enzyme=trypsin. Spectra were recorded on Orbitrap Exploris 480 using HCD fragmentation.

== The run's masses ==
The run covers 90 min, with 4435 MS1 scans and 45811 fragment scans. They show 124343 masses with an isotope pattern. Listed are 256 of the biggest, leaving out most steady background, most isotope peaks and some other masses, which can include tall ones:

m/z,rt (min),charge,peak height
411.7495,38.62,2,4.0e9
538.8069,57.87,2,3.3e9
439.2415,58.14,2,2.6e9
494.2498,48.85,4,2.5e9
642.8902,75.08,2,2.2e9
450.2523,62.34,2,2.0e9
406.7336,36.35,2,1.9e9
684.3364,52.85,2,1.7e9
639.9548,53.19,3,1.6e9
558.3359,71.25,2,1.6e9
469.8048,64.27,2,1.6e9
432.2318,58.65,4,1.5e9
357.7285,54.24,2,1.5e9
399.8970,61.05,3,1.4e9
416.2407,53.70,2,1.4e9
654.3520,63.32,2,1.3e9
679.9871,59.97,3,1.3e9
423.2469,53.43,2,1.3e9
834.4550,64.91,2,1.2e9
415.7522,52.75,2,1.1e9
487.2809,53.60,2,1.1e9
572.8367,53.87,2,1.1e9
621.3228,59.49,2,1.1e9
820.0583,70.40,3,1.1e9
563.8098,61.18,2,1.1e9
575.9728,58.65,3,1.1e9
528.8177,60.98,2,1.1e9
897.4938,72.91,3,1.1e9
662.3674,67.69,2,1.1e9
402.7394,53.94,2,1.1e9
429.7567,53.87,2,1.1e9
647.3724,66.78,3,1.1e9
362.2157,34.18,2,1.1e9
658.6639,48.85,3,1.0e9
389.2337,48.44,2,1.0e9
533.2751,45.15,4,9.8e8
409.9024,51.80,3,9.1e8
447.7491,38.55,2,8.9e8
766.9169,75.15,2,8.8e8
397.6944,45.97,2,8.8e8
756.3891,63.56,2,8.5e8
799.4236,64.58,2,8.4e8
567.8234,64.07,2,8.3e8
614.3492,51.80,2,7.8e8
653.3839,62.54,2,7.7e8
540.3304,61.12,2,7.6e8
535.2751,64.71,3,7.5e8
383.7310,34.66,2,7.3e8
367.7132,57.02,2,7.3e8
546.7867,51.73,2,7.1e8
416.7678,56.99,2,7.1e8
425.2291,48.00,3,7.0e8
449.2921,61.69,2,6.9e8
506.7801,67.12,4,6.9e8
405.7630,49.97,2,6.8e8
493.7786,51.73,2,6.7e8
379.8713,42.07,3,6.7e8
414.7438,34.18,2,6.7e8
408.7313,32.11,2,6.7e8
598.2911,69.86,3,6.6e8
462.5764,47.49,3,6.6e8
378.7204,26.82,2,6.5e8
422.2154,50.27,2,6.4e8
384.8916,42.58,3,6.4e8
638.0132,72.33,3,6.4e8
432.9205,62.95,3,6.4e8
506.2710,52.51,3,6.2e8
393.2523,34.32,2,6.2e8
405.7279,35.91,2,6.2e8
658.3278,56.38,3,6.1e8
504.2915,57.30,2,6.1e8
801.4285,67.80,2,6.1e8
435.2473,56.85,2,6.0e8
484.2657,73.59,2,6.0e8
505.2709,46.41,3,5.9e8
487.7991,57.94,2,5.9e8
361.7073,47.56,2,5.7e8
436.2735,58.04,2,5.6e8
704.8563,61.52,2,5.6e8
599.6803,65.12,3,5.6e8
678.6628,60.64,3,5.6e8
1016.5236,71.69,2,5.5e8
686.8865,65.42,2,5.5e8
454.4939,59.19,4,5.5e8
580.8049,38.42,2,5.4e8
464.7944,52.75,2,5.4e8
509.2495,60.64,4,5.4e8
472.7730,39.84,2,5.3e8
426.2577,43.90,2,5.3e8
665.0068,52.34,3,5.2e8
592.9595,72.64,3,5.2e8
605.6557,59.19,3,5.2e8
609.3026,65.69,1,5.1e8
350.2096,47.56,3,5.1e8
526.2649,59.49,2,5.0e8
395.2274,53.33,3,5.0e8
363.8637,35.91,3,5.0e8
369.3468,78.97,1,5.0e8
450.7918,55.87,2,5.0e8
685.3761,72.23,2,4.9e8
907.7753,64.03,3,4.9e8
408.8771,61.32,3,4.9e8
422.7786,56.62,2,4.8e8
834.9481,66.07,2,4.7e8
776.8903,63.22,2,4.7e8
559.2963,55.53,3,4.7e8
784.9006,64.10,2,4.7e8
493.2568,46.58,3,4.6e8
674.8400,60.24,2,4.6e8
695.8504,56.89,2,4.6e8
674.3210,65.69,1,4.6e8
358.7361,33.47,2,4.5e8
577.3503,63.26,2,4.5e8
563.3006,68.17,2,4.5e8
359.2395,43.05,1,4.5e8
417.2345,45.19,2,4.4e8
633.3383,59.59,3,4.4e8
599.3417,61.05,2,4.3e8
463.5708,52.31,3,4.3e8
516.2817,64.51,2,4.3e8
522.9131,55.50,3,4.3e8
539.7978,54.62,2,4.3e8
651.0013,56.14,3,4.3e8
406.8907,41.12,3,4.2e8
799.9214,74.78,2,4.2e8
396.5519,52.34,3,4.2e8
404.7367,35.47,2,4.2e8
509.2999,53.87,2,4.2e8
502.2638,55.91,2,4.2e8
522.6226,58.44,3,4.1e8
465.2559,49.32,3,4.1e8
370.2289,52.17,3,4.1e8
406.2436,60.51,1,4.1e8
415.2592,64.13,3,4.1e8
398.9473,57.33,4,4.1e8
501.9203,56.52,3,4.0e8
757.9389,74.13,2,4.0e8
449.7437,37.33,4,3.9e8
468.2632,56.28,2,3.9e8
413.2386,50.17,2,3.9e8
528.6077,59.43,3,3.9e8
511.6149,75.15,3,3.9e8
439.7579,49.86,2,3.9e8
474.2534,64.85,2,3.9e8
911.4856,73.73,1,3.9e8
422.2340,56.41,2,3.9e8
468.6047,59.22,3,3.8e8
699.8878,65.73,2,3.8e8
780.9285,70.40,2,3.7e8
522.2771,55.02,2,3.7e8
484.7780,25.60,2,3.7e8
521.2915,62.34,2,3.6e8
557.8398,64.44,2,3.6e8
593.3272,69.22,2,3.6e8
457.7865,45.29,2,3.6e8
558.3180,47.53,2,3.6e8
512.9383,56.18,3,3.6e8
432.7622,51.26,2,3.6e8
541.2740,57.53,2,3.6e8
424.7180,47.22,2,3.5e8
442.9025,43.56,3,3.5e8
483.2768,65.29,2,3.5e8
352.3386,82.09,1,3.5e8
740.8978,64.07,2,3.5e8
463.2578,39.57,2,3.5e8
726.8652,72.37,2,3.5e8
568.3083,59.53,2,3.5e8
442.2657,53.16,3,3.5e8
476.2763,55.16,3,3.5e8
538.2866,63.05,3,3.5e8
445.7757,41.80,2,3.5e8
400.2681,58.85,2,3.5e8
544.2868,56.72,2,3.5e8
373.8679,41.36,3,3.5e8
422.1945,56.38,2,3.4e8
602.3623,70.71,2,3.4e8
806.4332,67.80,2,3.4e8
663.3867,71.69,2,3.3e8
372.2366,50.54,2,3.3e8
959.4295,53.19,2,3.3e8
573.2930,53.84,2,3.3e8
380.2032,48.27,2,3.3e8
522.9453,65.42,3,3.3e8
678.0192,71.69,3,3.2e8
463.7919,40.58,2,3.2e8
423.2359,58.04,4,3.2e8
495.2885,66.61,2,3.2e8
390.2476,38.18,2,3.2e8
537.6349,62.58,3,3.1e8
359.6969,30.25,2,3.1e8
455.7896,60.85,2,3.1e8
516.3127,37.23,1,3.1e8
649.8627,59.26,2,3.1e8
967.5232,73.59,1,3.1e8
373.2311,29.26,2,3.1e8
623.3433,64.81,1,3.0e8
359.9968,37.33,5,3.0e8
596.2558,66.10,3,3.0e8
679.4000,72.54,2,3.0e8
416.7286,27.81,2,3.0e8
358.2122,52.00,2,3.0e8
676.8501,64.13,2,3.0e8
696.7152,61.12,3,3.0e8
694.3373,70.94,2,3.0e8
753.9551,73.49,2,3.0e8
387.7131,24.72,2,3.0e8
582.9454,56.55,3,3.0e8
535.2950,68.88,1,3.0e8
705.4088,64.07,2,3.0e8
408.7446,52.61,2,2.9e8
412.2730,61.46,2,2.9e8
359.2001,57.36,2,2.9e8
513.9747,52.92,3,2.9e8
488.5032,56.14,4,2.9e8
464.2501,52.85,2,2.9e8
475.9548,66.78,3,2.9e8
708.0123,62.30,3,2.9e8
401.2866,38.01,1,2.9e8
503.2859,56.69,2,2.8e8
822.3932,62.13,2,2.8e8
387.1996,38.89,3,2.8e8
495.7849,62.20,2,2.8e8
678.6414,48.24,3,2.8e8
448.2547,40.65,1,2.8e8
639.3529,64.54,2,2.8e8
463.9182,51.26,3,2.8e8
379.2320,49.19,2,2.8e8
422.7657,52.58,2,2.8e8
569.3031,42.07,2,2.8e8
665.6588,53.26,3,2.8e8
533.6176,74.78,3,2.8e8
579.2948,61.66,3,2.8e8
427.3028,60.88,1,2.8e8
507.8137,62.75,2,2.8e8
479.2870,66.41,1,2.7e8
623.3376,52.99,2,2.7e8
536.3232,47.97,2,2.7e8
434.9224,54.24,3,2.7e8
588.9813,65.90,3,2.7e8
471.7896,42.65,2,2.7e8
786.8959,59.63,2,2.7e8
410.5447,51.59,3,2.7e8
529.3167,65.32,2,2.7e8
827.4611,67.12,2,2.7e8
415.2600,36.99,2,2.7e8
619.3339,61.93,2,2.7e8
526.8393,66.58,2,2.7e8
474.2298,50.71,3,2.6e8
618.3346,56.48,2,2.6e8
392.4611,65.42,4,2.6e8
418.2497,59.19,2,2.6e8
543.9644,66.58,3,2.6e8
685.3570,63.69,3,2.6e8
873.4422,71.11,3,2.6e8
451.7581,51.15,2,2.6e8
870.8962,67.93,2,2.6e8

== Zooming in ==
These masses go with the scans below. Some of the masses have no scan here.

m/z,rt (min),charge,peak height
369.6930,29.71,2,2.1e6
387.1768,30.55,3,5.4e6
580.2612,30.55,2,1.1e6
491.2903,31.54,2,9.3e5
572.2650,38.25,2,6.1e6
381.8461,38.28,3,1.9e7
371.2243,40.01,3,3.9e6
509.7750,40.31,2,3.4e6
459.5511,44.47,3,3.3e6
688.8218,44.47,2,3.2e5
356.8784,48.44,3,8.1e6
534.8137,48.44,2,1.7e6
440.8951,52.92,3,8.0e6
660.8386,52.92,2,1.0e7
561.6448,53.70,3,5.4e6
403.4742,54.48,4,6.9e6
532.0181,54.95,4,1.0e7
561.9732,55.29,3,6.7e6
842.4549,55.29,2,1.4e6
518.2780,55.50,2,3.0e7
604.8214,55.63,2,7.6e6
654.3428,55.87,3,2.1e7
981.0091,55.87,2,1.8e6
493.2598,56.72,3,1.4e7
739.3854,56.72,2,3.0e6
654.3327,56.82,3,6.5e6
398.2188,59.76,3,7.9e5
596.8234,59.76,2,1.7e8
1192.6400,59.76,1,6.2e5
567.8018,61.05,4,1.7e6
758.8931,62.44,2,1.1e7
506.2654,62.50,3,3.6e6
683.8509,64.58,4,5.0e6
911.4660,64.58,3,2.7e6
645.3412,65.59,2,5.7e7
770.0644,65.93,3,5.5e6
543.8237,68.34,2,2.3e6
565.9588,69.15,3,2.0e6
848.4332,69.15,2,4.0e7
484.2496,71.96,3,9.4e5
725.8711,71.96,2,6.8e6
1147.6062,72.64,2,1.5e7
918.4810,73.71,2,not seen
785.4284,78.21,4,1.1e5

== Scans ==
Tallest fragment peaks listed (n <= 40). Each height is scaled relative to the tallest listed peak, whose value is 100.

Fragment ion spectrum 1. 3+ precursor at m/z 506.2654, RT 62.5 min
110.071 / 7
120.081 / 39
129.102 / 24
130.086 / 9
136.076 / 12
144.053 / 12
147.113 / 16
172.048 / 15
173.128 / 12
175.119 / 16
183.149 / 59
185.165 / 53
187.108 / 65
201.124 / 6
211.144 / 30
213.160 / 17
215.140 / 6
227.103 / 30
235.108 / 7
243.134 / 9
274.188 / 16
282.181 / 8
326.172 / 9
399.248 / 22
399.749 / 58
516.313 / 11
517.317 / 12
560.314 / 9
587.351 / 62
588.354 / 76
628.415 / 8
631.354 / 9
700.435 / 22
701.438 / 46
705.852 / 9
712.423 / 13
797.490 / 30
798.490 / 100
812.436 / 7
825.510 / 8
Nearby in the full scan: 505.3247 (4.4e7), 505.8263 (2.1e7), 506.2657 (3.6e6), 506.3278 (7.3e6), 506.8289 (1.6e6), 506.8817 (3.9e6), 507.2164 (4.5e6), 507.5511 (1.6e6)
Interpretation: EAMAIIEQASQAVR
Posterior probability: 90%
Annotation: y1 at 175.119 | y2 at 274.188 | y5 at 560.314 | y6 at 631.354
Likely co-fragmented peptide: IVPLALEVR/2 at m/z 505.32, with b2 at 213.160 | y4 at 516.313 | y5 at 587.351 | y6 at 700.435 | y7 at 797.490

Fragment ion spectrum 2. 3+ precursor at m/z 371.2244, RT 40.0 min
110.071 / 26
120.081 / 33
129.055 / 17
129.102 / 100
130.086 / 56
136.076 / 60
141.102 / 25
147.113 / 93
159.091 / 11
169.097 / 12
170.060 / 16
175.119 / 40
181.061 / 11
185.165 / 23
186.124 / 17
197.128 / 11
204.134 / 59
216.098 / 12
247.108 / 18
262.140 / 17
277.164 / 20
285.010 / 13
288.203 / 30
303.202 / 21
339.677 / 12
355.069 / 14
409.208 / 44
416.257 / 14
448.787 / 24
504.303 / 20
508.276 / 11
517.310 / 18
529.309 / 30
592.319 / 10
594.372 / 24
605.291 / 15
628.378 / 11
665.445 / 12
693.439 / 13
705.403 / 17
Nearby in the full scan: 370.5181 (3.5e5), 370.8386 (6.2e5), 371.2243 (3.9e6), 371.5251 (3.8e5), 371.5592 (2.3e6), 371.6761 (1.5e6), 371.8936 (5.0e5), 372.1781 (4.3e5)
Interpretation: SQNRPILVGK
Posterior probability: 80%
Alternatives: something else (prob. 20%)
Annotation: y1 at 147.113 | y2 at 204.134 | y3 at 303.202 | y8^2+ at 448.787 | b2 at 216.098 | y1-H2O at 129.102 | y1-NH3 at 130.086 | y2-H2O at 186.124 | y9-NH3^2+ at 504.303

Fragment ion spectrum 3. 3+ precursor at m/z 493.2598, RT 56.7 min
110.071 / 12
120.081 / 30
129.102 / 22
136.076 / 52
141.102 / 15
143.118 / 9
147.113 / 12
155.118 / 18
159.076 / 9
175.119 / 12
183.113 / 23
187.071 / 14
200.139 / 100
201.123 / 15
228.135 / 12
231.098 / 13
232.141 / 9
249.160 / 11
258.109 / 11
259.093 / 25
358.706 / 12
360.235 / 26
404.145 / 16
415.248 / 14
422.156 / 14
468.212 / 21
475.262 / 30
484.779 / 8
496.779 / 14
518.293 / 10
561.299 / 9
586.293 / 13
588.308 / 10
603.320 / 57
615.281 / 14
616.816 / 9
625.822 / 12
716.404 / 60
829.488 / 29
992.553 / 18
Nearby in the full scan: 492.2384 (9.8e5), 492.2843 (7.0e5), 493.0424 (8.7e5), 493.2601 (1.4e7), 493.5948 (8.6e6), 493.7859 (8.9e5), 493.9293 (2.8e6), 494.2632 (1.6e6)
Interpretation: NIEEYLLQDGRK
Posterior probability: 99%
Annotation: y1 at 147.113 | y3 at 360.235 | y4 at 475.262 | y5 at 603.320 | y6 at 716.404 | y6^2+ at 358.706 | y7 at 829.488 | y7^2+ at 415.248 | y8 at 992.553 | y8^2+ at 496.779 | y9^2+ at 561.299 | y10^2+ at 625.822 | b2 at 228.135 | y1-H2O at 129.102 | y5-NH3 at 586.293 | y10-H2O^2+ at 616.816 | b4-H2O at 468.212 | a2 at 200.139 | internal-EE-CO at 231.098 | internal-EE at 259.093 | internal-EEY-H2O at 404.145 | internal-EEY at 422.156 | internal-YLLQ at 518.293 | imm. Y at 136.076

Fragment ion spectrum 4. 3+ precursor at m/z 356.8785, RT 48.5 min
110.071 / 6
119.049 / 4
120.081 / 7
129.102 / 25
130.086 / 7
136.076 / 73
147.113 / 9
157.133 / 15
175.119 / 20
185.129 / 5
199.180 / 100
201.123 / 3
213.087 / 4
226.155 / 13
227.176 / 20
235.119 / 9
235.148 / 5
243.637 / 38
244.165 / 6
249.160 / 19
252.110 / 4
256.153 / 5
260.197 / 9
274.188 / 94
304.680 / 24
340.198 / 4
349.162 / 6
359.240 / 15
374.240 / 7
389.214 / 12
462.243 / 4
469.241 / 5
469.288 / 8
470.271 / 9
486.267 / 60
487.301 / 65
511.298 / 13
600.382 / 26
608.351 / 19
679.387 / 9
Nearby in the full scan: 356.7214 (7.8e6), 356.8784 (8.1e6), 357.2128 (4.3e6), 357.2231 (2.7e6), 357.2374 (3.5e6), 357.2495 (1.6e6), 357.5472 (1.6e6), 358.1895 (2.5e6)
Interpretation: YILAPHNLK
Posterior probability: 99%
Annotation: y1 at 147.113 | y2 at 260.197 | y3 at 374.240 | y4 at 511.298 | y4^2+ at 256.153 | y5 at 608.351 | y5^2+ at 304.680 | y6 at 679.387 | y6^2+ at 340.198 | y1-H2O at 129.102 | y1-NH3 at 130.086 | a2 at 249.160 | internal-PHN at 349.162 | internal-PHNL at 462.243 | imm. H at 110.071 | imm. Y at 136.076

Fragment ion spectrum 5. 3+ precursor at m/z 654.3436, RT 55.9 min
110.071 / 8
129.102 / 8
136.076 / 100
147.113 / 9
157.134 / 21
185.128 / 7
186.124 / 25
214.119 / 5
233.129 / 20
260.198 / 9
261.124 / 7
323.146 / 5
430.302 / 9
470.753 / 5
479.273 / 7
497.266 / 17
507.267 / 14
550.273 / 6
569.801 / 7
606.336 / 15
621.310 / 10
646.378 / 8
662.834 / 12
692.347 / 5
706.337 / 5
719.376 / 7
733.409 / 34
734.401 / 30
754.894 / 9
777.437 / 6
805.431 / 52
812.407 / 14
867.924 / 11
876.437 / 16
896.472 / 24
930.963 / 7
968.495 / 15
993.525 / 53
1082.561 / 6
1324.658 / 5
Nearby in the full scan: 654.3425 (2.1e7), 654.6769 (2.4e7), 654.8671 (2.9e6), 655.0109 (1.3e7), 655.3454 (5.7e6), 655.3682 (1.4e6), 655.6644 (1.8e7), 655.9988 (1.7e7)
Interpretation: AINAHVQAYPYSSEGLLK
Posterior probability: 99%
Annotation: y1 at 147.113 | y2 at 260.198 | y4 at 430.302 | y6 at 646.378 | y7 at 733.409 | y8 at 896.472 | y9 at 993.525 | y9^2+ at 497.266 | b2 at 185.128 | b5 at 507.267 | b6 at 606.336 | b7 at 734.401 | b8 at 805.431 | b9 at 968.495 | y1-H2O at 129.102 | a2 at 157.134 | a5 at 479.273 | a8 at 777.437 | internal-YP-CO at 233.129 | internal-YP at 261.124 | internal-NAH at 323.146 | imm. H at 110.071 | imm. Y at 136.076

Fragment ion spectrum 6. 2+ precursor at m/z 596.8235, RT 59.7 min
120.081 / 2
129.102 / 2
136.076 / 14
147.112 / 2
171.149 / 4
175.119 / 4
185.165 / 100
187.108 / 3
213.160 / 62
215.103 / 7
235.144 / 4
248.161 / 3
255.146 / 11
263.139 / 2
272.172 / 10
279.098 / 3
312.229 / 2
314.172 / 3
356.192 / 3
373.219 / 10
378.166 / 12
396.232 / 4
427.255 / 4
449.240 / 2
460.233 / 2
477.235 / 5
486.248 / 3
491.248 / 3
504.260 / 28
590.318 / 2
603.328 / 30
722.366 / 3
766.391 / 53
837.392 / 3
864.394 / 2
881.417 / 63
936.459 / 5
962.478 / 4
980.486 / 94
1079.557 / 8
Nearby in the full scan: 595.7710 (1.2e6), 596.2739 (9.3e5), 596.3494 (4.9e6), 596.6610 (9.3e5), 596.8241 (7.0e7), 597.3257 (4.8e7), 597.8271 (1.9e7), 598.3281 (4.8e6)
Interpretation: LVVDYVMTPR
Posterior probability: 99%
Annotation: y1 at 175.119 | y2 at 272.172 | y3 at 373.219 | y4 at 504.260 | y5 at 603.328 | y6 at 766.391 | y7 at 881.417 | y8 at 980.486 | y9 at 1079.557 | b2 at 213.160 | b3 at 312.229 | b4 at 427.255 | b5 at 590.318 | y2-NH3 at 255.146 | y3-NH3 at 356.192 | y4-H2O at 486.248 | y7-NH3 at 864.394 | y8-H2O at 962.478 | a2 at 185.165 | internal-VD-CO at 187.108 | internal-VD at 215.103 | internal-YV-CO at 235.144 | internal-YV at 263.139 | internal-DY at 279.098 | internal-VVD at 314.172 | internal-VDY at 378.166 | internal-VVDY at 477.235 | imm. Y at 136.076

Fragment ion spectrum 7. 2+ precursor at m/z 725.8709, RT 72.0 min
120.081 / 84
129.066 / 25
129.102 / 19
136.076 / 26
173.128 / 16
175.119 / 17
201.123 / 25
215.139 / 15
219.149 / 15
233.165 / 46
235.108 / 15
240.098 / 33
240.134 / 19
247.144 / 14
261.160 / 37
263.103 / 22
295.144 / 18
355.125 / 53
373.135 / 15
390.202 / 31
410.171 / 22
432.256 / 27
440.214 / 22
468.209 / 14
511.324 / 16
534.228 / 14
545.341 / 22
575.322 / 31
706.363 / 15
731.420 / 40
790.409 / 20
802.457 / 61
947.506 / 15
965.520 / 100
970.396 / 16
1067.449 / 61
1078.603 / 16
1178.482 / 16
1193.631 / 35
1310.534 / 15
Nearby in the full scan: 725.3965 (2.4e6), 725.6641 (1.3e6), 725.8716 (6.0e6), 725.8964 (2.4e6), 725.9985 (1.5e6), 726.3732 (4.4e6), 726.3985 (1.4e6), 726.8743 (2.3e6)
Interpretation: EQDIYAWIGSLR
Posterior probability: 99%
Annotation: y1 at 175.119 | y4 at 432.256 | y5 at 545.341 | y6 at 731.420 | y7 at 802.457 | y8 at 965.520 | y9 at 1078.603 | y10 at 1193.631 | b3 at 373.135 | y8-H2O at 947.506 | b2-H2O at 240.098 | b3-H2O at 355.125 | b4-H2O at 468.209 | internal-SL-CO at 173.128 | internal-SL at 201.123 | internal-YA at 235.108 | imm. Y at 136.076

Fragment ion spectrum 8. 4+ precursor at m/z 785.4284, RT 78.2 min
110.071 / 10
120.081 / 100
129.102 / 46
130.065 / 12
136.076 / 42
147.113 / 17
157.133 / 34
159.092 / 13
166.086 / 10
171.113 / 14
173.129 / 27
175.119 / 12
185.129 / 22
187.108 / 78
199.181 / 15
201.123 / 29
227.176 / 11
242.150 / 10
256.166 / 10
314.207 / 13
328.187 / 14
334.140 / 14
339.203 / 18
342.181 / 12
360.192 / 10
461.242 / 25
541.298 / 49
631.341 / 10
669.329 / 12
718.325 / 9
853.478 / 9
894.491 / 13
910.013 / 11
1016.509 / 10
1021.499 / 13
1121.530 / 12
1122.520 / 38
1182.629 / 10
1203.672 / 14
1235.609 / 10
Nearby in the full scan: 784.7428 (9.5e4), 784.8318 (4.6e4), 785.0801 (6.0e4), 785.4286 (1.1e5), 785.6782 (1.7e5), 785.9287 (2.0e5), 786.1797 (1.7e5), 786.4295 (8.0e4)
Interpretation: AILADQQAFLRDHLLLWIGDFAQDIQK
Posterior probability: 60%
Alternatives: something else (prob. 40%)
Annotation: y1 at 147.113 | y5 at 631.341 | y9 at 1021.499 | b2 at 185.129 | b15^2+ at 853.478 | b16^2+ at 910.013 | y1-H2O at 129.102 | a2 at 157.133 | internal-DFA at 334.140 | imm. H at 110.071 | imm. F at 120.081 | imm. W at 159.092

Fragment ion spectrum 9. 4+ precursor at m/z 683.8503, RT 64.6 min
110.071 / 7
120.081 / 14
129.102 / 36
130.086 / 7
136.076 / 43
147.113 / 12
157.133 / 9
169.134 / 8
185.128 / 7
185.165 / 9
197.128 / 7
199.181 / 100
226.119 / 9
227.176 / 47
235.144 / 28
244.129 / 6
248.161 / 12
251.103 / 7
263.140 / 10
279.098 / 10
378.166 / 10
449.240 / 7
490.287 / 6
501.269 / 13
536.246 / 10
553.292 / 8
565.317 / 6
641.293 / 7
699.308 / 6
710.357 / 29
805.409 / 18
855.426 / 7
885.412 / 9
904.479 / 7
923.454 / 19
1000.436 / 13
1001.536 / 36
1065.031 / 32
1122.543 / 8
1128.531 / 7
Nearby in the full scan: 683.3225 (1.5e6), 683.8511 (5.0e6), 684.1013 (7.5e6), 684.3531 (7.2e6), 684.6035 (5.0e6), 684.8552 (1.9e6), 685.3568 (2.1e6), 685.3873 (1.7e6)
Interpretation: LIVYDPSVHDYSVDKPVWEEITK
Posterior probability: 99%
Annotation: y1 at 147.113 | y2 at 248.161 | y4 at 490.287 | y6 at 805.409 | y7 at 904.479 | y8 at 1001.536 | y8^2+ at 501.269 | y9^2+ at 565.317 | y15^2+ at 923.454 | y18^2+ at 1065.031 | y18^3+ at 710.357 | y19^2+ at 1122.543 | b2 at 227.176 | y1-H2O at 129.102 | y1-NH3 at 130.086 | a2 at 199.181 | internal-PV-CO at 169.134 | internal-PV at 197.128 | internal-VY-CO at 235.144 | internal-DK at 244.129 | internal-YS at 251.103 | internal-VY at 263.140 | internal-YD at 279.098 | internal-VYD at 378.166 | internal-PSVHD at 536.246 | internal-PVWEE at 641.293 | internal-PSVHDY at 699.308 | imm. H at 110.071 | imm. Y at 136.076

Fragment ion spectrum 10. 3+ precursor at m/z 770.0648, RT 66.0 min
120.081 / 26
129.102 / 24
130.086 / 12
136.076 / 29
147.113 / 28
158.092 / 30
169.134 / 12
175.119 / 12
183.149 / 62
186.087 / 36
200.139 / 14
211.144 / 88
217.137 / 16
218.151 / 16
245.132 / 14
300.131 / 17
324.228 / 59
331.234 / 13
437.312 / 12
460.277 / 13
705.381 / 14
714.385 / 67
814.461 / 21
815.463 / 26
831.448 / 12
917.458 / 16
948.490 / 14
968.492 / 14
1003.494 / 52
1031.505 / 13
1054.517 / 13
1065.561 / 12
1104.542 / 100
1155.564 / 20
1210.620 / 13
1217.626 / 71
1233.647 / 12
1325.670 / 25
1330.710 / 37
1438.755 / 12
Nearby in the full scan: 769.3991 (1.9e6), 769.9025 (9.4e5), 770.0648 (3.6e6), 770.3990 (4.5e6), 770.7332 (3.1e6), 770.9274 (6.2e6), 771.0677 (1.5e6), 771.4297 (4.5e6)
Interpretation: NANLSE[Methyl]QVIGITHGDDLEGALK
Posterior probability: 35%
Alternatives: something else (prob. 65%)
Annotation: y1 at 147.113 | y3 at 331.234 | y9 at 917.458 | y10 at 1054.517 | y11 at 1155.564 | y13 at 1325.670 | y14 at 1438.755 | y18^2+ at 948.490 | b2 at 186.087 | b3 at 300.131 | y1-H2O at 129.102 | y1-NH3 at 130.086 | a2 at 158.092

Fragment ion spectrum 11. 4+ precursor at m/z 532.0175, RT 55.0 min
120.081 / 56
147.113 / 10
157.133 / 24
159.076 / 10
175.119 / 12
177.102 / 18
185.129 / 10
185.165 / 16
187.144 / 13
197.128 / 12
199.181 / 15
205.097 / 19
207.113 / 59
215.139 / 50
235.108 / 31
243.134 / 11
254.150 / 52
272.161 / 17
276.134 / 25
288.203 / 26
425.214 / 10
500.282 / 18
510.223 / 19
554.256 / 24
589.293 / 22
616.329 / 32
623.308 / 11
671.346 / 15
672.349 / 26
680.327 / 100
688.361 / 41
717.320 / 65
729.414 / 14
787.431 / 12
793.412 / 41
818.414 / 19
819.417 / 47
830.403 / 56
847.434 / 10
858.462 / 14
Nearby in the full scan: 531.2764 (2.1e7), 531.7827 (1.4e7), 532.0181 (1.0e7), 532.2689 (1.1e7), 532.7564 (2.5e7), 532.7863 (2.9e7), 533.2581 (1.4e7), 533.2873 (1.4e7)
Interpretation: AIVGSNMFAHESGIHADGALK
Posterior probability: 60%
Alternatives: something else (prob. 40%)
Annotation: y1 at 147.113 | b2 at 185.129 | a2 at 157.133 | imm. F at 120.081

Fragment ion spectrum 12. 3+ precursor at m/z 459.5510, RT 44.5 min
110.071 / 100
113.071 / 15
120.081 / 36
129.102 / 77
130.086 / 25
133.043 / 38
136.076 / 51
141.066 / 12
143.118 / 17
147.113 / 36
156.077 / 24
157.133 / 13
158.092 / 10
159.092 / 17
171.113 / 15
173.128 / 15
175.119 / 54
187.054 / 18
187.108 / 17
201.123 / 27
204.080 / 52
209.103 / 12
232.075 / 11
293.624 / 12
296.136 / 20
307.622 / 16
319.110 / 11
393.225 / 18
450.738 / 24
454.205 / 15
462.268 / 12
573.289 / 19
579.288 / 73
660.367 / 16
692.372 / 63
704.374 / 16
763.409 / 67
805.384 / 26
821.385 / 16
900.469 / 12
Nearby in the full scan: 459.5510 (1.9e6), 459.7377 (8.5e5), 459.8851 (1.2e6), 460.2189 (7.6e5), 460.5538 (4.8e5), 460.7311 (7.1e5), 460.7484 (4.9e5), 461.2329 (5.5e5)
Interpretation: C[Carbamidomethyl]ASGTHAIGEAFR
Posterior probability: 99%
Annotation: y1 at 175.119 | y3 at 393.225 | y5 at 579.288 | y6 at 692.372 | y7 at 763.409 | y8 at 900.469 | y8^2+ at 450.738 | y11^2+ at 573.289 | b2 at 232.075 | b3 at 319.110 | b6^2+ at 307.622 | y1-NH3 at 158.092 | a1 at 133.043 | a2 at 204.080 | internal-IG-CO at 143.118 | internal-IG at 171.113 | internal-HA at 209.103 | internal-GTH at 296.136 | imm. H at 110.071 | imm. F at 120.081

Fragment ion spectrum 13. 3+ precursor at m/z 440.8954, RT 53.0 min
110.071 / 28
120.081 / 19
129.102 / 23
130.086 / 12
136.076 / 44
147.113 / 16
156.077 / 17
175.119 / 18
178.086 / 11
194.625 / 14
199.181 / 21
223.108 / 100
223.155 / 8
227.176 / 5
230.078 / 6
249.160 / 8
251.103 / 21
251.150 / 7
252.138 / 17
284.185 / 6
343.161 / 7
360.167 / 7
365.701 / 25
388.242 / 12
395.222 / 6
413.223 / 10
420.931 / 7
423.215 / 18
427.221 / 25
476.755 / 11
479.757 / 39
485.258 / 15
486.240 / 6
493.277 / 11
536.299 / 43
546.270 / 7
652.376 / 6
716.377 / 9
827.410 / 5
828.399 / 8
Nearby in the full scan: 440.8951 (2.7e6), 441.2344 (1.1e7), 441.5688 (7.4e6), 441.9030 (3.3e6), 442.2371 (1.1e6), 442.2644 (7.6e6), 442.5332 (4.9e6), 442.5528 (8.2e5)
Interpretation: HIIEPGNSIGFH
Posterior probability: 55%
Alternatives: something else (prob. 45%)
Annotation: y1 at 156.077 | y3 at 360.167 | y8 at 828.399 | b2 at 251.150 | b4 at 493.277 | a2 at 223.155 | imm. H at 110.071 | imm. F at 120.081

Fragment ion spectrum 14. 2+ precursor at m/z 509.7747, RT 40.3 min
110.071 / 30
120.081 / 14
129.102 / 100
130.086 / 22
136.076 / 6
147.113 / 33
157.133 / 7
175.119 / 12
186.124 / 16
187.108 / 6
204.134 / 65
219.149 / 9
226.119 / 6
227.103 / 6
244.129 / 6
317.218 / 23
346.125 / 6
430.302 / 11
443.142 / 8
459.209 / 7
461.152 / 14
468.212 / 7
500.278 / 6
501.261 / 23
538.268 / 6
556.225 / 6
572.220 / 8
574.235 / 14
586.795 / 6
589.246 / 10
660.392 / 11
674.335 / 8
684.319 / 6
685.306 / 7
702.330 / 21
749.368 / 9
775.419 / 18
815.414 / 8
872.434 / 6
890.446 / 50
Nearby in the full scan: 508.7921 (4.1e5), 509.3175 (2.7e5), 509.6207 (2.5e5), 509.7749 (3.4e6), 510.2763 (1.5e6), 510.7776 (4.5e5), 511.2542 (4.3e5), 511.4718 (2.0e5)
Interpretation: KDDTELLGK
Posterior probability: 99%
Annotation: y1 at 147.113 | y2 at 204.134 | y3 at 317.218 | y4 at 430.302 | y6 at 660.392 | y7 at 775.419 | y8 at 890.446 | b2 at 244.129 | b5 at 589.246 | b6 at 702.330 | b7 at 815.414 | b8 at 872.434 | y1-H2O at 129.102 | y1-NH3 at 130.086 | y2-H2O at 186.124 | y2-NH3 at 187.108 | b2-H2O at 226.119 | b2-NH3 at 227.103 | b5-NH3 at 572.220 | b6-H2O at 684.319 | b6-NH3 at 685.306 | a6 at 674.335 | parent-NH3^2+ at 501.261 | internal-DTE at 346.125 | internal-DTEL at 459.209 | internal-DDTE at 461.152

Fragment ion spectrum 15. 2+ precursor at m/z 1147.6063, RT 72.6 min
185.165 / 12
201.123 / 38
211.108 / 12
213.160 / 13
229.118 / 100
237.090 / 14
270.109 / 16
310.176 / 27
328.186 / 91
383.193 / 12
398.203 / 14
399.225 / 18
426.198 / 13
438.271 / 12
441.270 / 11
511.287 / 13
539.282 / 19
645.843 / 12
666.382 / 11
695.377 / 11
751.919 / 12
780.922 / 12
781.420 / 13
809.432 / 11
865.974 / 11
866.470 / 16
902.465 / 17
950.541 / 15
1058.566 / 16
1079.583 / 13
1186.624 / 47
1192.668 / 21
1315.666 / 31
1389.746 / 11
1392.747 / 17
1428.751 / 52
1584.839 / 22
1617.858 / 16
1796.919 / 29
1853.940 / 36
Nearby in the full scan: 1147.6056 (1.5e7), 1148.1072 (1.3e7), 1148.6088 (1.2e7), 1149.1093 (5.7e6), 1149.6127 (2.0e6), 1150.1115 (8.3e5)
Interpretation: unknown

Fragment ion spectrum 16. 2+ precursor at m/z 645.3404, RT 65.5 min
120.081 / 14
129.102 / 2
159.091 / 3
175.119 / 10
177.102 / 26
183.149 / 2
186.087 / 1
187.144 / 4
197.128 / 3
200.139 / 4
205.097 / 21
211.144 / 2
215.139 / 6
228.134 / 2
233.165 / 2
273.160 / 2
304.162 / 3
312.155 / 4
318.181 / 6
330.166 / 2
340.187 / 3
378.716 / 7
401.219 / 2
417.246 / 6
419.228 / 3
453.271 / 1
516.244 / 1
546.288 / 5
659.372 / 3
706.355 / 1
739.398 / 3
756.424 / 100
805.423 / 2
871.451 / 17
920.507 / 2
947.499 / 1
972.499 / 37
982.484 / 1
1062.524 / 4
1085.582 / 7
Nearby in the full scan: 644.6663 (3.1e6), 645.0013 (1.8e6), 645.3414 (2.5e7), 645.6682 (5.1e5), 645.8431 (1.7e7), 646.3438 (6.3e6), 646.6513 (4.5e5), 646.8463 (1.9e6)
Interpretation: GFITDPLEIER
Posterior probability: 99%
Annotation: y1 at 175.119 | y2 at 304.162 | y3 at 417.246 | y4 at 546.288 | y5 at 659.372 | y6 at 756.424 | y6^2+ at 378.716 | y7 at 871.451 | y8 at 972.499 | y9 at 1085.582 | b2 at 205.097 | b3 at 318.181 | b4 at 419.228 | y6-NH3 at 739.398 | b4-H2O at 401.219 | b5-H2O at 516.244 | a2 at 177.102 | internal-PL-CO at 183.149 | internal-IT-CO at 187.144 | internal-IT-H2O at 197.128 | internal-PL at 211.144 | internal-IT at 215.139 | internal-ITD-H2O at 312.155 | internal-ITD at 330.166 | internal-PLE at 340.187 | internal-PLEI at 453.271 | imm. F at 120.081

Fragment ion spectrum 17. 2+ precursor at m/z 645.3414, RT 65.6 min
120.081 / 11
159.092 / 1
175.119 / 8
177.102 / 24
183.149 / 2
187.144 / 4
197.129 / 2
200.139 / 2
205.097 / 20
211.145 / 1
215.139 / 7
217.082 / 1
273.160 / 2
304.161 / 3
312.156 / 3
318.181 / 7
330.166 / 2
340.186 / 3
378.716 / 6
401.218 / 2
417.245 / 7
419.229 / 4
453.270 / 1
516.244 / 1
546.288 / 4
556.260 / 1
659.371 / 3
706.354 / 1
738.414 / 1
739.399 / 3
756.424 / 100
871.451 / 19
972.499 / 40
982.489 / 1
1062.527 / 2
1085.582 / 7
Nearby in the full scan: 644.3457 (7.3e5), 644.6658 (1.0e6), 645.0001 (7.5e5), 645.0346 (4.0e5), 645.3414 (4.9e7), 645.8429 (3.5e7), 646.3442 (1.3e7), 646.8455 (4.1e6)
Same precursor as scan 16 and at about the same time. Recurring here: that scan's y3, y4, y5, y6, y6^2+, y7, y8 and y9.
Interpretation: GFITDPLEIER
Posterior probability: 99%
Annotation: y1 at 175.119 | y2 at 304.161 | y3 at 417.245 | y4 at 546.288 | y5 at 659.371 | y6 at 756.424 | y6^2+ at 378.716 | y7 at 871.451 | y8 at 972.499 | y9 at 1085.582 | b2 at 205.097 | b3 at 318.181 | b4 at 419.229 | y6-H2O at 738.414 | y6-NH3 at 739.399 | b4-H2O at 401.218 | b5-H2O at 516.244 | a2 at 177.102 | internal-PL-CO at 183.149 | internal-IT-CO at 187.144 | internal-IT-H2O at 197.129 | internal-PL at 211.145 | internal-IT at 215.139 | internal-TD at 217.082 | internal-ITD-H2O at 312.156 | internal-ITD at 330.166 | internal-PLE at 340.186 | internal-PLEI at 453.270 | imm. F at 120.081

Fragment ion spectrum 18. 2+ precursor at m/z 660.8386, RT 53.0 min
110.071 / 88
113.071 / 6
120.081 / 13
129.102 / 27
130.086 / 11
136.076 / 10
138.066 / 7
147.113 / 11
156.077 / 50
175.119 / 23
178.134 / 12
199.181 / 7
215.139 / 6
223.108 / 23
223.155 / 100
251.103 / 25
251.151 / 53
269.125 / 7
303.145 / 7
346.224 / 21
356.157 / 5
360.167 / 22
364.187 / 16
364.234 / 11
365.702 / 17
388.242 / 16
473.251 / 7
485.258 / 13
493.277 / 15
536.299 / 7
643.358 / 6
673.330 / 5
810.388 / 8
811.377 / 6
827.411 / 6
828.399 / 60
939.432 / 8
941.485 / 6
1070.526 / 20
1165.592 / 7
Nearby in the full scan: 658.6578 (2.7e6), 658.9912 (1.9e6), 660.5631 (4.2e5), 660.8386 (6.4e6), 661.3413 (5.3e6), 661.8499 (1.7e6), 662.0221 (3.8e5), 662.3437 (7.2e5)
Interpretation: HIIEPGNSIGFH
Posterior probability: 99%
Annotation: y1 at 156.077 | y2 at 303.145 | y3 at 360.167 | y4 at 473.251 | y8 at 828.399 | y10 at 1070.526 | b2 at 251.151 | b3 at 364.234 | b4 at 493.277 | b11 at 1165.592 | y1-H2O at 138.066 | y8-H2O at 810.388 | y8-NH3 at 811.377 | y9-H2O at 939.432 | b3-H2O at 346.224 | a2 at 223.155 | internal-PGN at 269.125 | internal-PGNS at 356.157 | imm. H at 110.071 | imm. F at 120.081

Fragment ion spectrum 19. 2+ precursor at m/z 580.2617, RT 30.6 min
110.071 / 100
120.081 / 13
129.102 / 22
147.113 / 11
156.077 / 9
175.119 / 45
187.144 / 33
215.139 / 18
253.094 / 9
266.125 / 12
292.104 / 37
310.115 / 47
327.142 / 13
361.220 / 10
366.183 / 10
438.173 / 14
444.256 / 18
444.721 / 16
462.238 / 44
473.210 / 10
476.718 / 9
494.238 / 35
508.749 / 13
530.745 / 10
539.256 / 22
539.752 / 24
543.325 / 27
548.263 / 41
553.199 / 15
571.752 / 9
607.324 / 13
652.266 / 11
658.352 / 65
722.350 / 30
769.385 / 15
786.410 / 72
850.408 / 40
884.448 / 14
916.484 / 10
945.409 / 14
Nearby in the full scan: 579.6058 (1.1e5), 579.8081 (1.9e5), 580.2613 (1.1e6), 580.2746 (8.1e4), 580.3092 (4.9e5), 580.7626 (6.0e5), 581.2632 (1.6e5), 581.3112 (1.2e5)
Interpretation: GDHQDVM[Oxidation]SVR
Posterior probability: 99%
Annotation: y1 at 175.119 | y3 at 361.220 | y5 at 607.324 | y6 at 722.350 | y7 at 850.408 | y8^2+ at 494.238 | b3 at 310.115 | b4 at 438.173 | b5 at 553.199 | b6 at 652.266 | y4-CH4SO at 444.256 | y5-CH4SO at 543.325 | y6-CH4SO at 658.352 | y7-CH4SO at 786.410 | y8-CH4SO^2+ at 462.238 | b3-H2O at 292.104 | parent-CH4SO^2+ at 548.263 | parent-NH3^2+ at 571.752 | internal-DH at 253.094 | internal-HQ at 266.125 | imm. H at 110.071

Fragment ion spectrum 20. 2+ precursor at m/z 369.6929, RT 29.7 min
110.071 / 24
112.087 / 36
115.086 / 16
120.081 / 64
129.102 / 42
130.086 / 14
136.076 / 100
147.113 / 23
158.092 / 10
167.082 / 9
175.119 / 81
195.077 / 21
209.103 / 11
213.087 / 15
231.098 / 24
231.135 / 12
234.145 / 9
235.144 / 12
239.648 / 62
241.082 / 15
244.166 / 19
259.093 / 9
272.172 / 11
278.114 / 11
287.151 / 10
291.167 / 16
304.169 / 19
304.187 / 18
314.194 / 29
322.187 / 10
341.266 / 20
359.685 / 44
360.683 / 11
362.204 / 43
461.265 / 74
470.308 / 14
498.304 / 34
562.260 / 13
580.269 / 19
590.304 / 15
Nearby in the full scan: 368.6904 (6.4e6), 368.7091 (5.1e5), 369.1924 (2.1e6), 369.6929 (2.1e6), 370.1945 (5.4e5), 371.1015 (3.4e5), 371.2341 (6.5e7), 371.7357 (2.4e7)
Interpretation: GGYVAGSK
Posterior probability: 85%
Alternatives: something else (prob. 15%)
Annotation: y1 at 147.113 | y2 at 234.145 | y3 at 291.167 | y4 at 362.204 | b3 at 278.114 | y1-H2O at 129.102 | y1-NH3 at 130.086 | imm. Y at 136.076

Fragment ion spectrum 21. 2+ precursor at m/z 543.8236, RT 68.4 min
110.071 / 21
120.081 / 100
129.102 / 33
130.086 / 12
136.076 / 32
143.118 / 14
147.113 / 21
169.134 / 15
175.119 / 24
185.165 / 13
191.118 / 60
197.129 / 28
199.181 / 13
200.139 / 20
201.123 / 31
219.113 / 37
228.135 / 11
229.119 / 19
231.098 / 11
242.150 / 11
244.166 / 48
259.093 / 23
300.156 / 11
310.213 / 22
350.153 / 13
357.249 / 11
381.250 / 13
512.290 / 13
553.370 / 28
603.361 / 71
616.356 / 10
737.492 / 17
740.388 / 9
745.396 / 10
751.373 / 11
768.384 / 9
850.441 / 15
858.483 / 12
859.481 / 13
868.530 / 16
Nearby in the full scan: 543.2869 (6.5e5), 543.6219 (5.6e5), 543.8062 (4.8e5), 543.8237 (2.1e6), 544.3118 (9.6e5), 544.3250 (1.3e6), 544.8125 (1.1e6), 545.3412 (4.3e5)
Interpretation: AFMALPVIPK
Posterior probability: 99%
Annotation: y1 at 147.113 | y2 at 244.166 | y3 at 357.249 | y5 at 553.370 | y7 at 737.492 | y8 at 868.530 | b2 at 219.113 | b3 at 350.153 | y1-H2O at 129.102 | y1-NH3 at 130.086 | a2 at 191.118 | internal-PV-CO at 169.134 | internal-PV at 197.129 | internal-LPV at 310.213 | internal-ALPV at 381.250 | imm. F at 120.081

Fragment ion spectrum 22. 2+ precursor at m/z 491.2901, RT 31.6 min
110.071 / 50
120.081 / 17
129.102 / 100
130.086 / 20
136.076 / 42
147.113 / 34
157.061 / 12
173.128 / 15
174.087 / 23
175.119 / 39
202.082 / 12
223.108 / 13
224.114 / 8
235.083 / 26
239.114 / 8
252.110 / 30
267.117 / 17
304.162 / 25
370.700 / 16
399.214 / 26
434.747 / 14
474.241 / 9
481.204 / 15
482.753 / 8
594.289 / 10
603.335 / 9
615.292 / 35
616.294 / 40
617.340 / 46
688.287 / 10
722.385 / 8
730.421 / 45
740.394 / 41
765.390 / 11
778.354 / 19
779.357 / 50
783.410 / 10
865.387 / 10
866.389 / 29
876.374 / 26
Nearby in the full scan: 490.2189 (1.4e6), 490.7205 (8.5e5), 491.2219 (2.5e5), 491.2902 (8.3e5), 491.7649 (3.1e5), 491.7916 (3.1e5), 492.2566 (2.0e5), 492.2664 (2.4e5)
Interpretation: IKHDEVLK
Posterior probability: 99%
Annotation: y1 at 147.113 | y5 at 603.335 | y6 at 740.394 | y6^2+ at 370.700 | y7^2+ at 434.747 | b6 at 722.385 | y1-H2O at 129.102 | y1-NH3 at 130.086 | imm. H at 110.071

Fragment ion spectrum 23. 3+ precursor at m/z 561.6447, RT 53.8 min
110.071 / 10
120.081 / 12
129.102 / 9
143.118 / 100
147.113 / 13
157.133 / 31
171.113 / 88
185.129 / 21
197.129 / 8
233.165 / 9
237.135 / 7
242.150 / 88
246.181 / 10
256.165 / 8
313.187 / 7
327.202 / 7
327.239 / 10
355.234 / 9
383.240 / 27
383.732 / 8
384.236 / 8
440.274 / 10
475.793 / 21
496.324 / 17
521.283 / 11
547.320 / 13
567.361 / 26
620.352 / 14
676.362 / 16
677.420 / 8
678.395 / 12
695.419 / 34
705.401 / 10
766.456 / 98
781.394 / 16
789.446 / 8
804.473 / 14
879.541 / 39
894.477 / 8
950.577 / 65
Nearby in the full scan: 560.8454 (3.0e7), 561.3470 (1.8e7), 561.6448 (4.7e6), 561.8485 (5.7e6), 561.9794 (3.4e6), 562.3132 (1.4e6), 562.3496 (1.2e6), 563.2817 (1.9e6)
Interpretation: VRQPNGELLETTIGR
Posterior probability: 90%
Annotation: y5 at 547.320 | y6 at 676.362 | y7 at 789.446 | b3 at 384.236 | b7 at 781.394 | b8 at 894.477 | b2-NH3^2+ at 120.081
Likely co-fragmented peptide: AVALAQALHVK/2 at m/z 560.85, with y1 at 147.113 | b2 at 171.113 | b3 at 242.150 | y2 at 246.181 | b4 at 355.234 | y3 at 383.240 | y4 at 496.324 | y5 at 567.361 | y6 at 695.419 | y7 at 766.456 | y8 at 879.541 | y9 at 950.577

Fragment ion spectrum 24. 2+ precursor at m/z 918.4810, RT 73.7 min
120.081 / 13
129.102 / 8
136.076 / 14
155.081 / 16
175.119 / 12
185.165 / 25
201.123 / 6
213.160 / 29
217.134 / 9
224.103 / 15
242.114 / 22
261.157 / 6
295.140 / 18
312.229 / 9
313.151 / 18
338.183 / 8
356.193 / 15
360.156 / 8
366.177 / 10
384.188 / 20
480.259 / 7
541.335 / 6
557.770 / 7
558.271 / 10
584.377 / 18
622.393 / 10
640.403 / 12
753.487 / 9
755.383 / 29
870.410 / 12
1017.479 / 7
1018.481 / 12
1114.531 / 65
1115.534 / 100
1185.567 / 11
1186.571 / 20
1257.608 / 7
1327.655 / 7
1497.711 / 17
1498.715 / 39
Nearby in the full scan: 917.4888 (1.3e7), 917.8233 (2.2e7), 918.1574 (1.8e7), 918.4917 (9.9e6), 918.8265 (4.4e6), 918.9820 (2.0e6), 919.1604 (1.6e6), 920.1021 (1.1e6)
Interpretation: GAASNFDTDLFLPIINK
Posterior probability: 60%
Alternatives: LQNQTFRENAAAGIFR (prob. 10%); something else (prob. 30%)
Different peptides fit this precursor.
Annotation for the leading candidate: y2 at 261.157 | y5 at 584.377 | y1-H2O at 129.102 | imm. F at 120.081

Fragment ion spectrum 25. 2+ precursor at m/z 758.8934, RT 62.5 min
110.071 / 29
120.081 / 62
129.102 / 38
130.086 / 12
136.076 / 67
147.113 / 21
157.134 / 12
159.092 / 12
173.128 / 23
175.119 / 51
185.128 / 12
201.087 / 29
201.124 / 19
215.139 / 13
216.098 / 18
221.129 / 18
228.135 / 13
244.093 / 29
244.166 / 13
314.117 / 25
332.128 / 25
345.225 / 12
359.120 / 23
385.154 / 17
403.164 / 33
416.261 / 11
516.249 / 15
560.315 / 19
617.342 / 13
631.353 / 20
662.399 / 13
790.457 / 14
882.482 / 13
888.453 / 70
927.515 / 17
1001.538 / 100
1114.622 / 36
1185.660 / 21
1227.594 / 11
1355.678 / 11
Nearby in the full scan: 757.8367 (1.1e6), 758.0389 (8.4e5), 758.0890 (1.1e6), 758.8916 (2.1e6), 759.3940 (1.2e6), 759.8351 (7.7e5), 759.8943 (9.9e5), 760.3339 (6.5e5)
The same neutral mass as scan 1, in a different charge state and at about the same time. Shared peaks include scan 1's y1, y5 and y6.
Interpretation: EAMAIIEQASQAVR
Posterior probability: 99%
Annotation: y1 at 175.119 | y3 at 345.225 | y5 at 560.315 | y6 at 631.353 | y8 at 888.453 | y9 at 1001.538 | y10 at 1114.622 | y11 at 1185.660 | b2 at 201.087 | b3 at 332.128 | b4 at 403.164 | b5 at 516.249 | b3-H2O at 314.117 | b4-H2O at 385.154 | internal-AI-CO at 157.134 | internal-AI at 185.128 | internal-SQ at 216.098

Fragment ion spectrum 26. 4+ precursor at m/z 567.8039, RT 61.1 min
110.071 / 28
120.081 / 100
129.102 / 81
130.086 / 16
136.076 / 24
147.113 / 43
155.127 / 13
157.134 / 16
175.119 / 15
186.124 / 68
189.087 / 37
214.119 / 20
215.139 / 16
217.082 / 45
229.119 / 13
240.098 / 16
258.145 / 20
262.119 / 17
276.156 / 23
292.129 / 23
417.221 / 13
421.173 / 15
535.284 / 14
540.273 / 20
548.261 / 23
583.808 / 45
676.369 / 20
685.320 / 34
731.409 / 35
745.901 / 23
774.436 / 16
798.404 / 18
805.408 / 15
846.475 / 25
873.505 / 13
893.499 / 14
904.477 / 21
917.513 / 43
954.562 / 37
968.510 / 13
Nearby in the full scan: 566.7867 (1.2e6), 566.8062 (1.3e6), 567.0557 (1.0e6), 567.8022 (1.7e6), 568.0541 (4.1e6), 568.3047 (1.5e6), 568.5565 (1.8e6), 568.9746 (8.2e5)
Interpretation: KVQVEFVSANPTGLLHMGNAR
Posterior probability: 99%
Annotation: y1 at 175.119 | y4 at 417.221 | y5 at 548.261 | y6 at 685.320 | y7 at 798.404 | y9 at 968.510 | y10^2+ at 535.284 | y11^2+ at 583.808 | b6 at 731.409 | b8 at 917.513 | internal-VSA at 258.145 | imm. H at 110.071 | imm. F at 120.081

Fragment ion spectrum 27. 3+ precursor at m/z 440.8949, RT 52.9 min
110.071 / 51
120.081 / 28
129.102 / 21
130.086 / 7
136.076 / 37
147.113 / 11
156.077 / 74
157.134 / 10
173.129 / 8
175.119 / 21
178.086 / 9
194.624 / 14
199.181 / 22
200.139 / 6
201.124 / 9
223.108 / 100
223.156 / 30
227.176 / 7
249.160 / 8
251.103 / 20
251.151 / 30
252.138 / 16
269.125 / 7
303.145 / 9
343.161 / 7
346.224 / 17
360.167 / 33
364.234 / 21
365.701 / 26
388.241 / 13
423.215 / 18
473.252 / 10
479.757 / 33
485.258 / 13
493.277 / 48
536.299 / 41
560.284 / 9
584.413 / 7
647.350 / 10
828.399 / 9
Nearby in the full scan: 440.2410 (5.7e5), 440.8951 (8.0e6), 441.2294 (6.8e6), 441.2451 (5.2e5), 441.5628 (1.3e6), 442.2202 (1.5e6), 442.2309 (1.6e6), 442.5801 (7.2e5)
Same neutral mass as scan 18, at another charge and at about the same time. Shared peaks include that scan's b2, b3, b4, y1, y2, y3, y4 and y8.
Interpretation: HIIEPGNSIGFH
Posterior probability: 99%
Annotation: y1 at 156.077 | y2 at 303.145 | y3 at 360.167 | y4 at 473.252 | y5 at 560.284 | y8 at 828.399 | b2 at 251.151 | b3 at 364.234 | b4 at 493.277 | b6 at 647.350 | b3-H2O at 346.224 | a2 at 223.156 | internal-SI-CO at 173.129 | internal-II-CO at 199.181 | internal-SI at 201.124 | internal-II at 227.176 | internal-PGN at 269.125 | imm. H at 110.071 | imm. F at 120.081

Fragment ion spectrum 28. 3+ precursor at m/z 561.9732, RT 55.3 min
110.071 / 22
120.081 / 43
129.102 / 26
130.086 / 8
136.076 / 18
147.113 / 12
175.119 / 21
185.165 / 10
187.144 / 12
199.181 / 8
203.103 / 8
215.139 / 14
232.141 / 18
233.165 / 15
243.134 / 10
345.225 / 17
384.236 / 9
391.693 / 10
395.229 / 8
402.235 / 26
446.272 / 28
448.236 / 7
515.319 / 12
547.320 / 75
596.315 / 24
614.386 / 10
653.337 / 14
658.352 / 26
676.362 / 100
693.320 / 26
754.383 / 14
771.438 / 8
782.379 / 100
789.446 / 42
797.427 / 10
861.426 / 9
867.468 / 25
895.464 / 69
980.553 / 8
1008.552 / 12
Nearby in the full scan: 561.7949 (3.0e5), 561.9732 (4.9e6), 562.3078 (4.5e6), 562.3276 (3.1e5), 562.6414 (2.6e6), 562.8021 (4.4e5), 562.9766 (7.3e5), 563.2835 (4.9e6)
Compared with scan 23, this peptide measures about 0.99 Da heavier. Shared peaks include that scan's b3, y5, y6 and y7. Moved by the same mass: that scan's b7 to 782.379, b8 to 895.464.
Interpretation: VRQPN[Deamidated]GELLETTIGR
Posterior probability: 95%
Annotation: y1 at 175.119 | y2 at 232.141 | y3 at 345.225 | y4 at 446.272 | y5 at 547.320 | y6 at 676.362 | y7 at 789.446 | y7^2+ at 395.229 | b3 at 384.236 | b5 at 596.315 | b6 at 653.337 | b7 at 782.379 | b7^2+ at 391.693 | b8 at 895.464 | b8^2+ at 448.236 | b9 at 1008.552 | y6-H2O at 658.352 | y7-H2O at 771.438 | b2-NH3^2+ at 120.081 | a7 at 754.383 | a8 at 867.468 | a9 at 980.553 | internal-TI-CO at 187.144 | internal-TT at 203.103 | internal-TI at 215.139 | internal-EL at 243.134

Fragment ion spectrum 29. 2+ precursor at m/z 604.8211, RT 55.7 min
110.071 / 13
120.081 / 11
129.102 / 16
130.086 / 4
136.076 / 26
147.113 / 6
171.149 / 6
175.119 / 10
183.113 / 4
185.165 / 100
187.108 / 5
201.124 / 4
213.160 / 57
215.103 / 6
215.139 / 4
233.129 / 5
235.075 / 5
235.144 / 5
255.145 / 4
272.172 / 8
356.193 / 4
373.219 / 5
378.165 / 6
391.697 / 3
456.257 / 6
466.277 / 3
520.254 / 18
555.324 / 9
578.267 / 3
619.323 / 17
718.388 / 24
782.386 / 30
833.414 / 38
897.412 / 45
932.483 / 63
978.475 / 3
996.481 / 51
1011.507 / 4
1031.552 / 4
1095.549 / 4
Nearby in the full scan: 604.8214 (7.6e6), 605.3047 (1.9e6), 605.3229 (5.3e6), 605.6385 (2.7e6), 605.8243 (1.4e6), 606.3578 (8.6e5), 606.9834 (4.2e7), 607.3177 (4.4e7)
Relative to scan 6, this peptide measures about 16.00 Da heavier. The peaks in common include that scan's b2, y1, y2 and y3. Shifted by that mass: scan 6's y4 to 520.254, y5 to 619.323, y6 to 782.386, y7 to 897.412, y8 to 996.481.
Interpretation: LVVDYVM[Oxidation]TPR
Posterior probability: 99%
Annotation: y1 at 175.119 | y2 at 272.172 | y3 at 373.219 | y4 at 520.254 | y5 at 619.323 | y6 at 782.386 | y6^2+ at 391.697 | y7 at 897.412 | y8 at 996.481 | y9 at 1095.549 | b2 at 213.160 | y2-NH3 at 255.145 | y3-NH3 at 356.193 | y4-CH4SO at 456.257 | y5-CH4SO at 555.324 | y6-CH4SO at 718.388 | y7-CH4SO at 833.414 | y8-CH4SO at 932.483 | y8-H2O at 978.475 | y9-CH4SO at 1031.552 | a2 at 185.165 | internal-VD-CO at 187.108 | internal-VD at 215.103 | internal-VDY at 378.165 | imm. Y at 136.076

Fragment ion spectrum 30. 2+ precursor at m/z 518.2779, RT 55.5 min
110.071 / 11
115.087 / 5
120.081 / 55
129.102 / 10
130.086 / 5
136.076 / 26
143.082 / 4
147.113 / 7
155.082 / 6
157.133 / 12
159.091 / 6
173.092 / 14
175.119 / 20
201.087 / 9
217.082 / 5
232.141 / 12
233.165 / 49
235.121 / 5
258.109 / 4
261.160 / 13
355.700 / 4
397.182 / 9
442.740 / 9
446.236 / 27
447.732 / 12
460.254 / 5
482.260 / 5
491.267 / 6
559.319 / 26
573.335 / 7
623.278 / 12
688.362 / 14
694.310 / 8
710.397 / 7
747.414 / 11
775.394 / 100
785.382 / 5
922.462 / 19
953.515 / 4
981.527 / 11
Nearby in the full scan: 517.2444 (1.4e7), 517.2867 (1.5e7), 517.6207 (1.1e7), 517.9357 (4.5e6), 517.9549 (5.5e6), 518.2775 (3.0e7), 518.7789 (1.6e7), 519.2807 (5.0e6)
Interpretation: LFSEIGVDR
Posterior probability: 99%
Annotation: y1 at 175.119 | y4 at 446.236 | y5 at 559.319 | y6 at 688.362 | y7 at 775.394 | y8 at 922.462 | b2 at 261.160 | a2 at 233.165 | internal-SE at 217.082 | imm. F at 120.081

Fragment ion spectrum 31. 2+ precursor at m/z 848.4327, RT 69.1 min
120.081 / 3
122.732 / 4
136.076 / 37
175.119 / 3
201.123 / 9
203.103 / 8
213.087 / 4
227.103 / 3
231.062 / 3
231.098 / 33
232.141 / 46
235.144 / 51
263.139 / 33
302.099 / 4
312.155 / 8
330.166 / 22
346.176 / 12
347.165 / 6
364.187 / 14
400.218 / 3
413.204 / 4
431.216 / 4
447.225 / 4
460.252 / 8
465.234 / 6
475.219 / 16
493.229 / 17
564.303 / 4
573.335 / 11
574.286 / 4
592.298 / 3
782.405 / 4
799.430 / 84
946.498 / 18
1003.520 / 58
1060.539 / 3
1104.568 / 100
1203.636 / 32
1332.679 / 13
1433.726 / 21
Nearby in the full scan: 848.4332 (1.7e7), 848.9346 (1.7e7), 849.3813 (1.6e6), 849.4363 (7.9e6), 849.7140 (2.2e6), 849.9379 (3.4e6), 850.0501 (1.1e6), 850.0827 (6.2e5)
Interpretation: YVTEVTGFPEILDGR
Posterior probability: 99%
Annotation: y1 at 175.119 | y2 at 232.141 | y3 at 347.165 | y4 at 460.252 | y5 at 573.335 | y7 at 799.430 | y7^2+ at 400.218 | y8 at 946.498 | y9 at 1003.520 | y10 at 1104.568 | y11 at 1203.636 | y12 at 1332.679 | y13 at 1433.726 | b2 at 263.139 | b3 at 364.187 | b4 at 493.229 | b5 at 592.298 | y7-NH3 at 782.405 | b3-H2O at 346.176 | b4-H2O at 475.219 | b5-H2O at 574.286 | a2 at 235.144 | a4 at 465.234 | a5 at 564.303 | internal-VT at 201.123 | internal-TE-CO at 203.103 | internal-TE-H2O at 213.087 | internal-PE at 227.103 | internal-TE at 231.098 | internal-VTE-H2O at 312.155 | internal-VTE at 330.166 | internal-TEVT at 431.216 | imm. F at 120.081 | imm. Y at 136.076

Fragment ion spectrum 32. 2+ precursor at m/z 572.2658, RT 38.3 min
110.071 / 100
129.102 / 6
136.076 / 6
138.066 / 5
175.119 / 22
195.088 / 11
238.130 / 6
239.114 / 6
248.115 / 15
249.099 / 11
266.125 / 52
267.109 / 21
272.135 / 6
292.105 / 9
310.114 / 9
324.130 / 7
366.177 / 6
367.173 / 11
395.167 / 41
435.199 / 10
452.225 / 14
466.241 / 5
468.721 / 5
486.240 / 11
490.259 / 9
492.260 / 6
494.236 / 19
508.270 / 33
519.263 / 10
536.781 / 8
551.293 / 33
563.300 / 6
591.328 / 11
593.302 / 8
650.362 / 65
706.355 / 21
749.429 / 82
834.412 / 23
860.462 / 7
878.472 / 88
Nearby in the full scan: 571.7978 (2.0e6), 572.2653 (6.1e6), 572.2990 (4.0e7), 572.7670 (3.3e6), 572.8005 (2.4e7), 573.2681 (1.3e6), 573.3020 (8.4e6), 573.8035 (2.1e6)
Compared with scan 19, the neutral mass is about 15.99 Da lighter. Shared peaks include scan 19's b3 and y1. Moved by the same mass, divided by the ion's charge: scan 19's y5 to 591.328, y6 to 706.355, y7 to 834.412, y8^2+ to 486.240.
Interpretation: GDHQDVMSVR
Posterior probability: 99%
Annotation: y1 at 175.119 | y4 at 492.260 | y5 at 591.328 | y6 at 706.355 | y7 at 834.412 | y8^2+ at 486.240 | b3 at 310.114 | b3-H2O at 292.105 | imm. H at 110.071

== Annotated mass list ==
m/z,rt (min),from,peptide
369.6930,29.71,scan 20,GGYVAGSK
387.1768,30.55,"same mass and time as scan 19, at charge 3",GDHQDVM[Oxidation]SVR
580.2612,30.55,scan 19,GDHQDVM[Oxidation]SVR
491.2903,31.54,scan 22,IKHDEVLK
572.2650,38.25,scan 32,GDHQDVMSVR
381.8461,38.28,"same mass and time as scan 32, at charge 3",GDHQDVMSVR
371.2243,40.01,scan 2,SQNRPILVGK (uncertain)
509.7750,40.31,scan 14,KDDTELLGK
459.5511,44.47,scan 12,C[Carbamidomethyl]ASGTHAIGEAFR
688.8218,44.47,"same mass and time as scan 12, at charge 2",C[Carbamidomethyl]ASGTHAIGEAFR
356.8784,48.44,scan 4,YILAPHNLK
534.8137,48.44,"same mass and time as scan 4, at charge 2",YILAPHNLK
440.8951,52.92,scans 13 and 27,HIIEPGNSIGFH
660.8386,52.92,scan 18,HIIEPGNSIGFH
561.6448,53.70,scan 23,VRQPNGELLETTIGR
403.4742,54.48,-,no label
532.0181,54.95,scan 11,AIVGSNMFAHESGIHADGALK (uncertain)
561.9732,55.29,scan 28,VRQPN[Deamidated]GELLETTIGR
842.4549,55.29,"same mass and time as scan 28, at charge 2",VRQPN[Deamidated]GELLETTIGR
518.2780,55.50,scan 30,LFSEIGVDR
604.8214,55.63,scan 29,LVVDYVM[Oxidation]TPR
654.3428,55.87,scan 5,AINAHVQAYPYSSEGLLK
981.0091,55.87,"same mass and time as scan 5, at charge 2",AINAHVQAYPYSSEGLLK
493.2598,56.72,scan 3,NIEEYLLQDGRK
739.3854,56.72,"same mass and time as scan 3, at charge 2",NIEEYLLQDGRK
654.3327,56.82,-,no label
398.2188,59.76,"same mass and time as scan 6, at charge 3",LVVDYVMTPR
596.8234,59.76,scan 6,LVVDYVMTPR
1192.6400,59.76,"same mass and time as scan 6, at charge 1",LVVDYVMTPR
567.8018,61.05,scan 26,KVQVEFVSANPTGLLHMGNAR
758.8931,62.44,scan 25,EAMAIIEQASQAVR
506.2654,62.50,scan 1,EAMAIIEQASQAVR
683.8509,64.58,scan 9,LIVYDPSVHDYSVDKPVWEEITK
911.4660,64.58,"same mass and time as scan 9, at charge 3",LIVYDPSVHDYSVDKPVWEEITK
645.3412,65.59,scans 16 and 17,GFITDPLEIER
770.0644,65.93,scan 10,NANLSE[Methyl]QVIGITHGDDLEGALK (only a guess)
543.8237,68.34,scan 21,AFMALPVIPK
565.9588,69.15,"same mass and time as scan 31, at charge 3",YVTEVTGFPEILDGR
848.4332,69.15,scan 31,YVTEVTGFPEILDGR
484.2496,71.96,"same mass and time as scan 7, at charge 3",EQDIYAWIGSLR
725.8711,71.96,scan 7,EQDIYAWIGSLR
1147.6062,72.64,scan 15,no label
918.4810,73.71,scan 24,GAASNFDTDLFLPIINK (uncertain)
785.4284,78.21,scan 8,AILADQQAFLRDHLLLWIGDFAQDIQK (uncertain)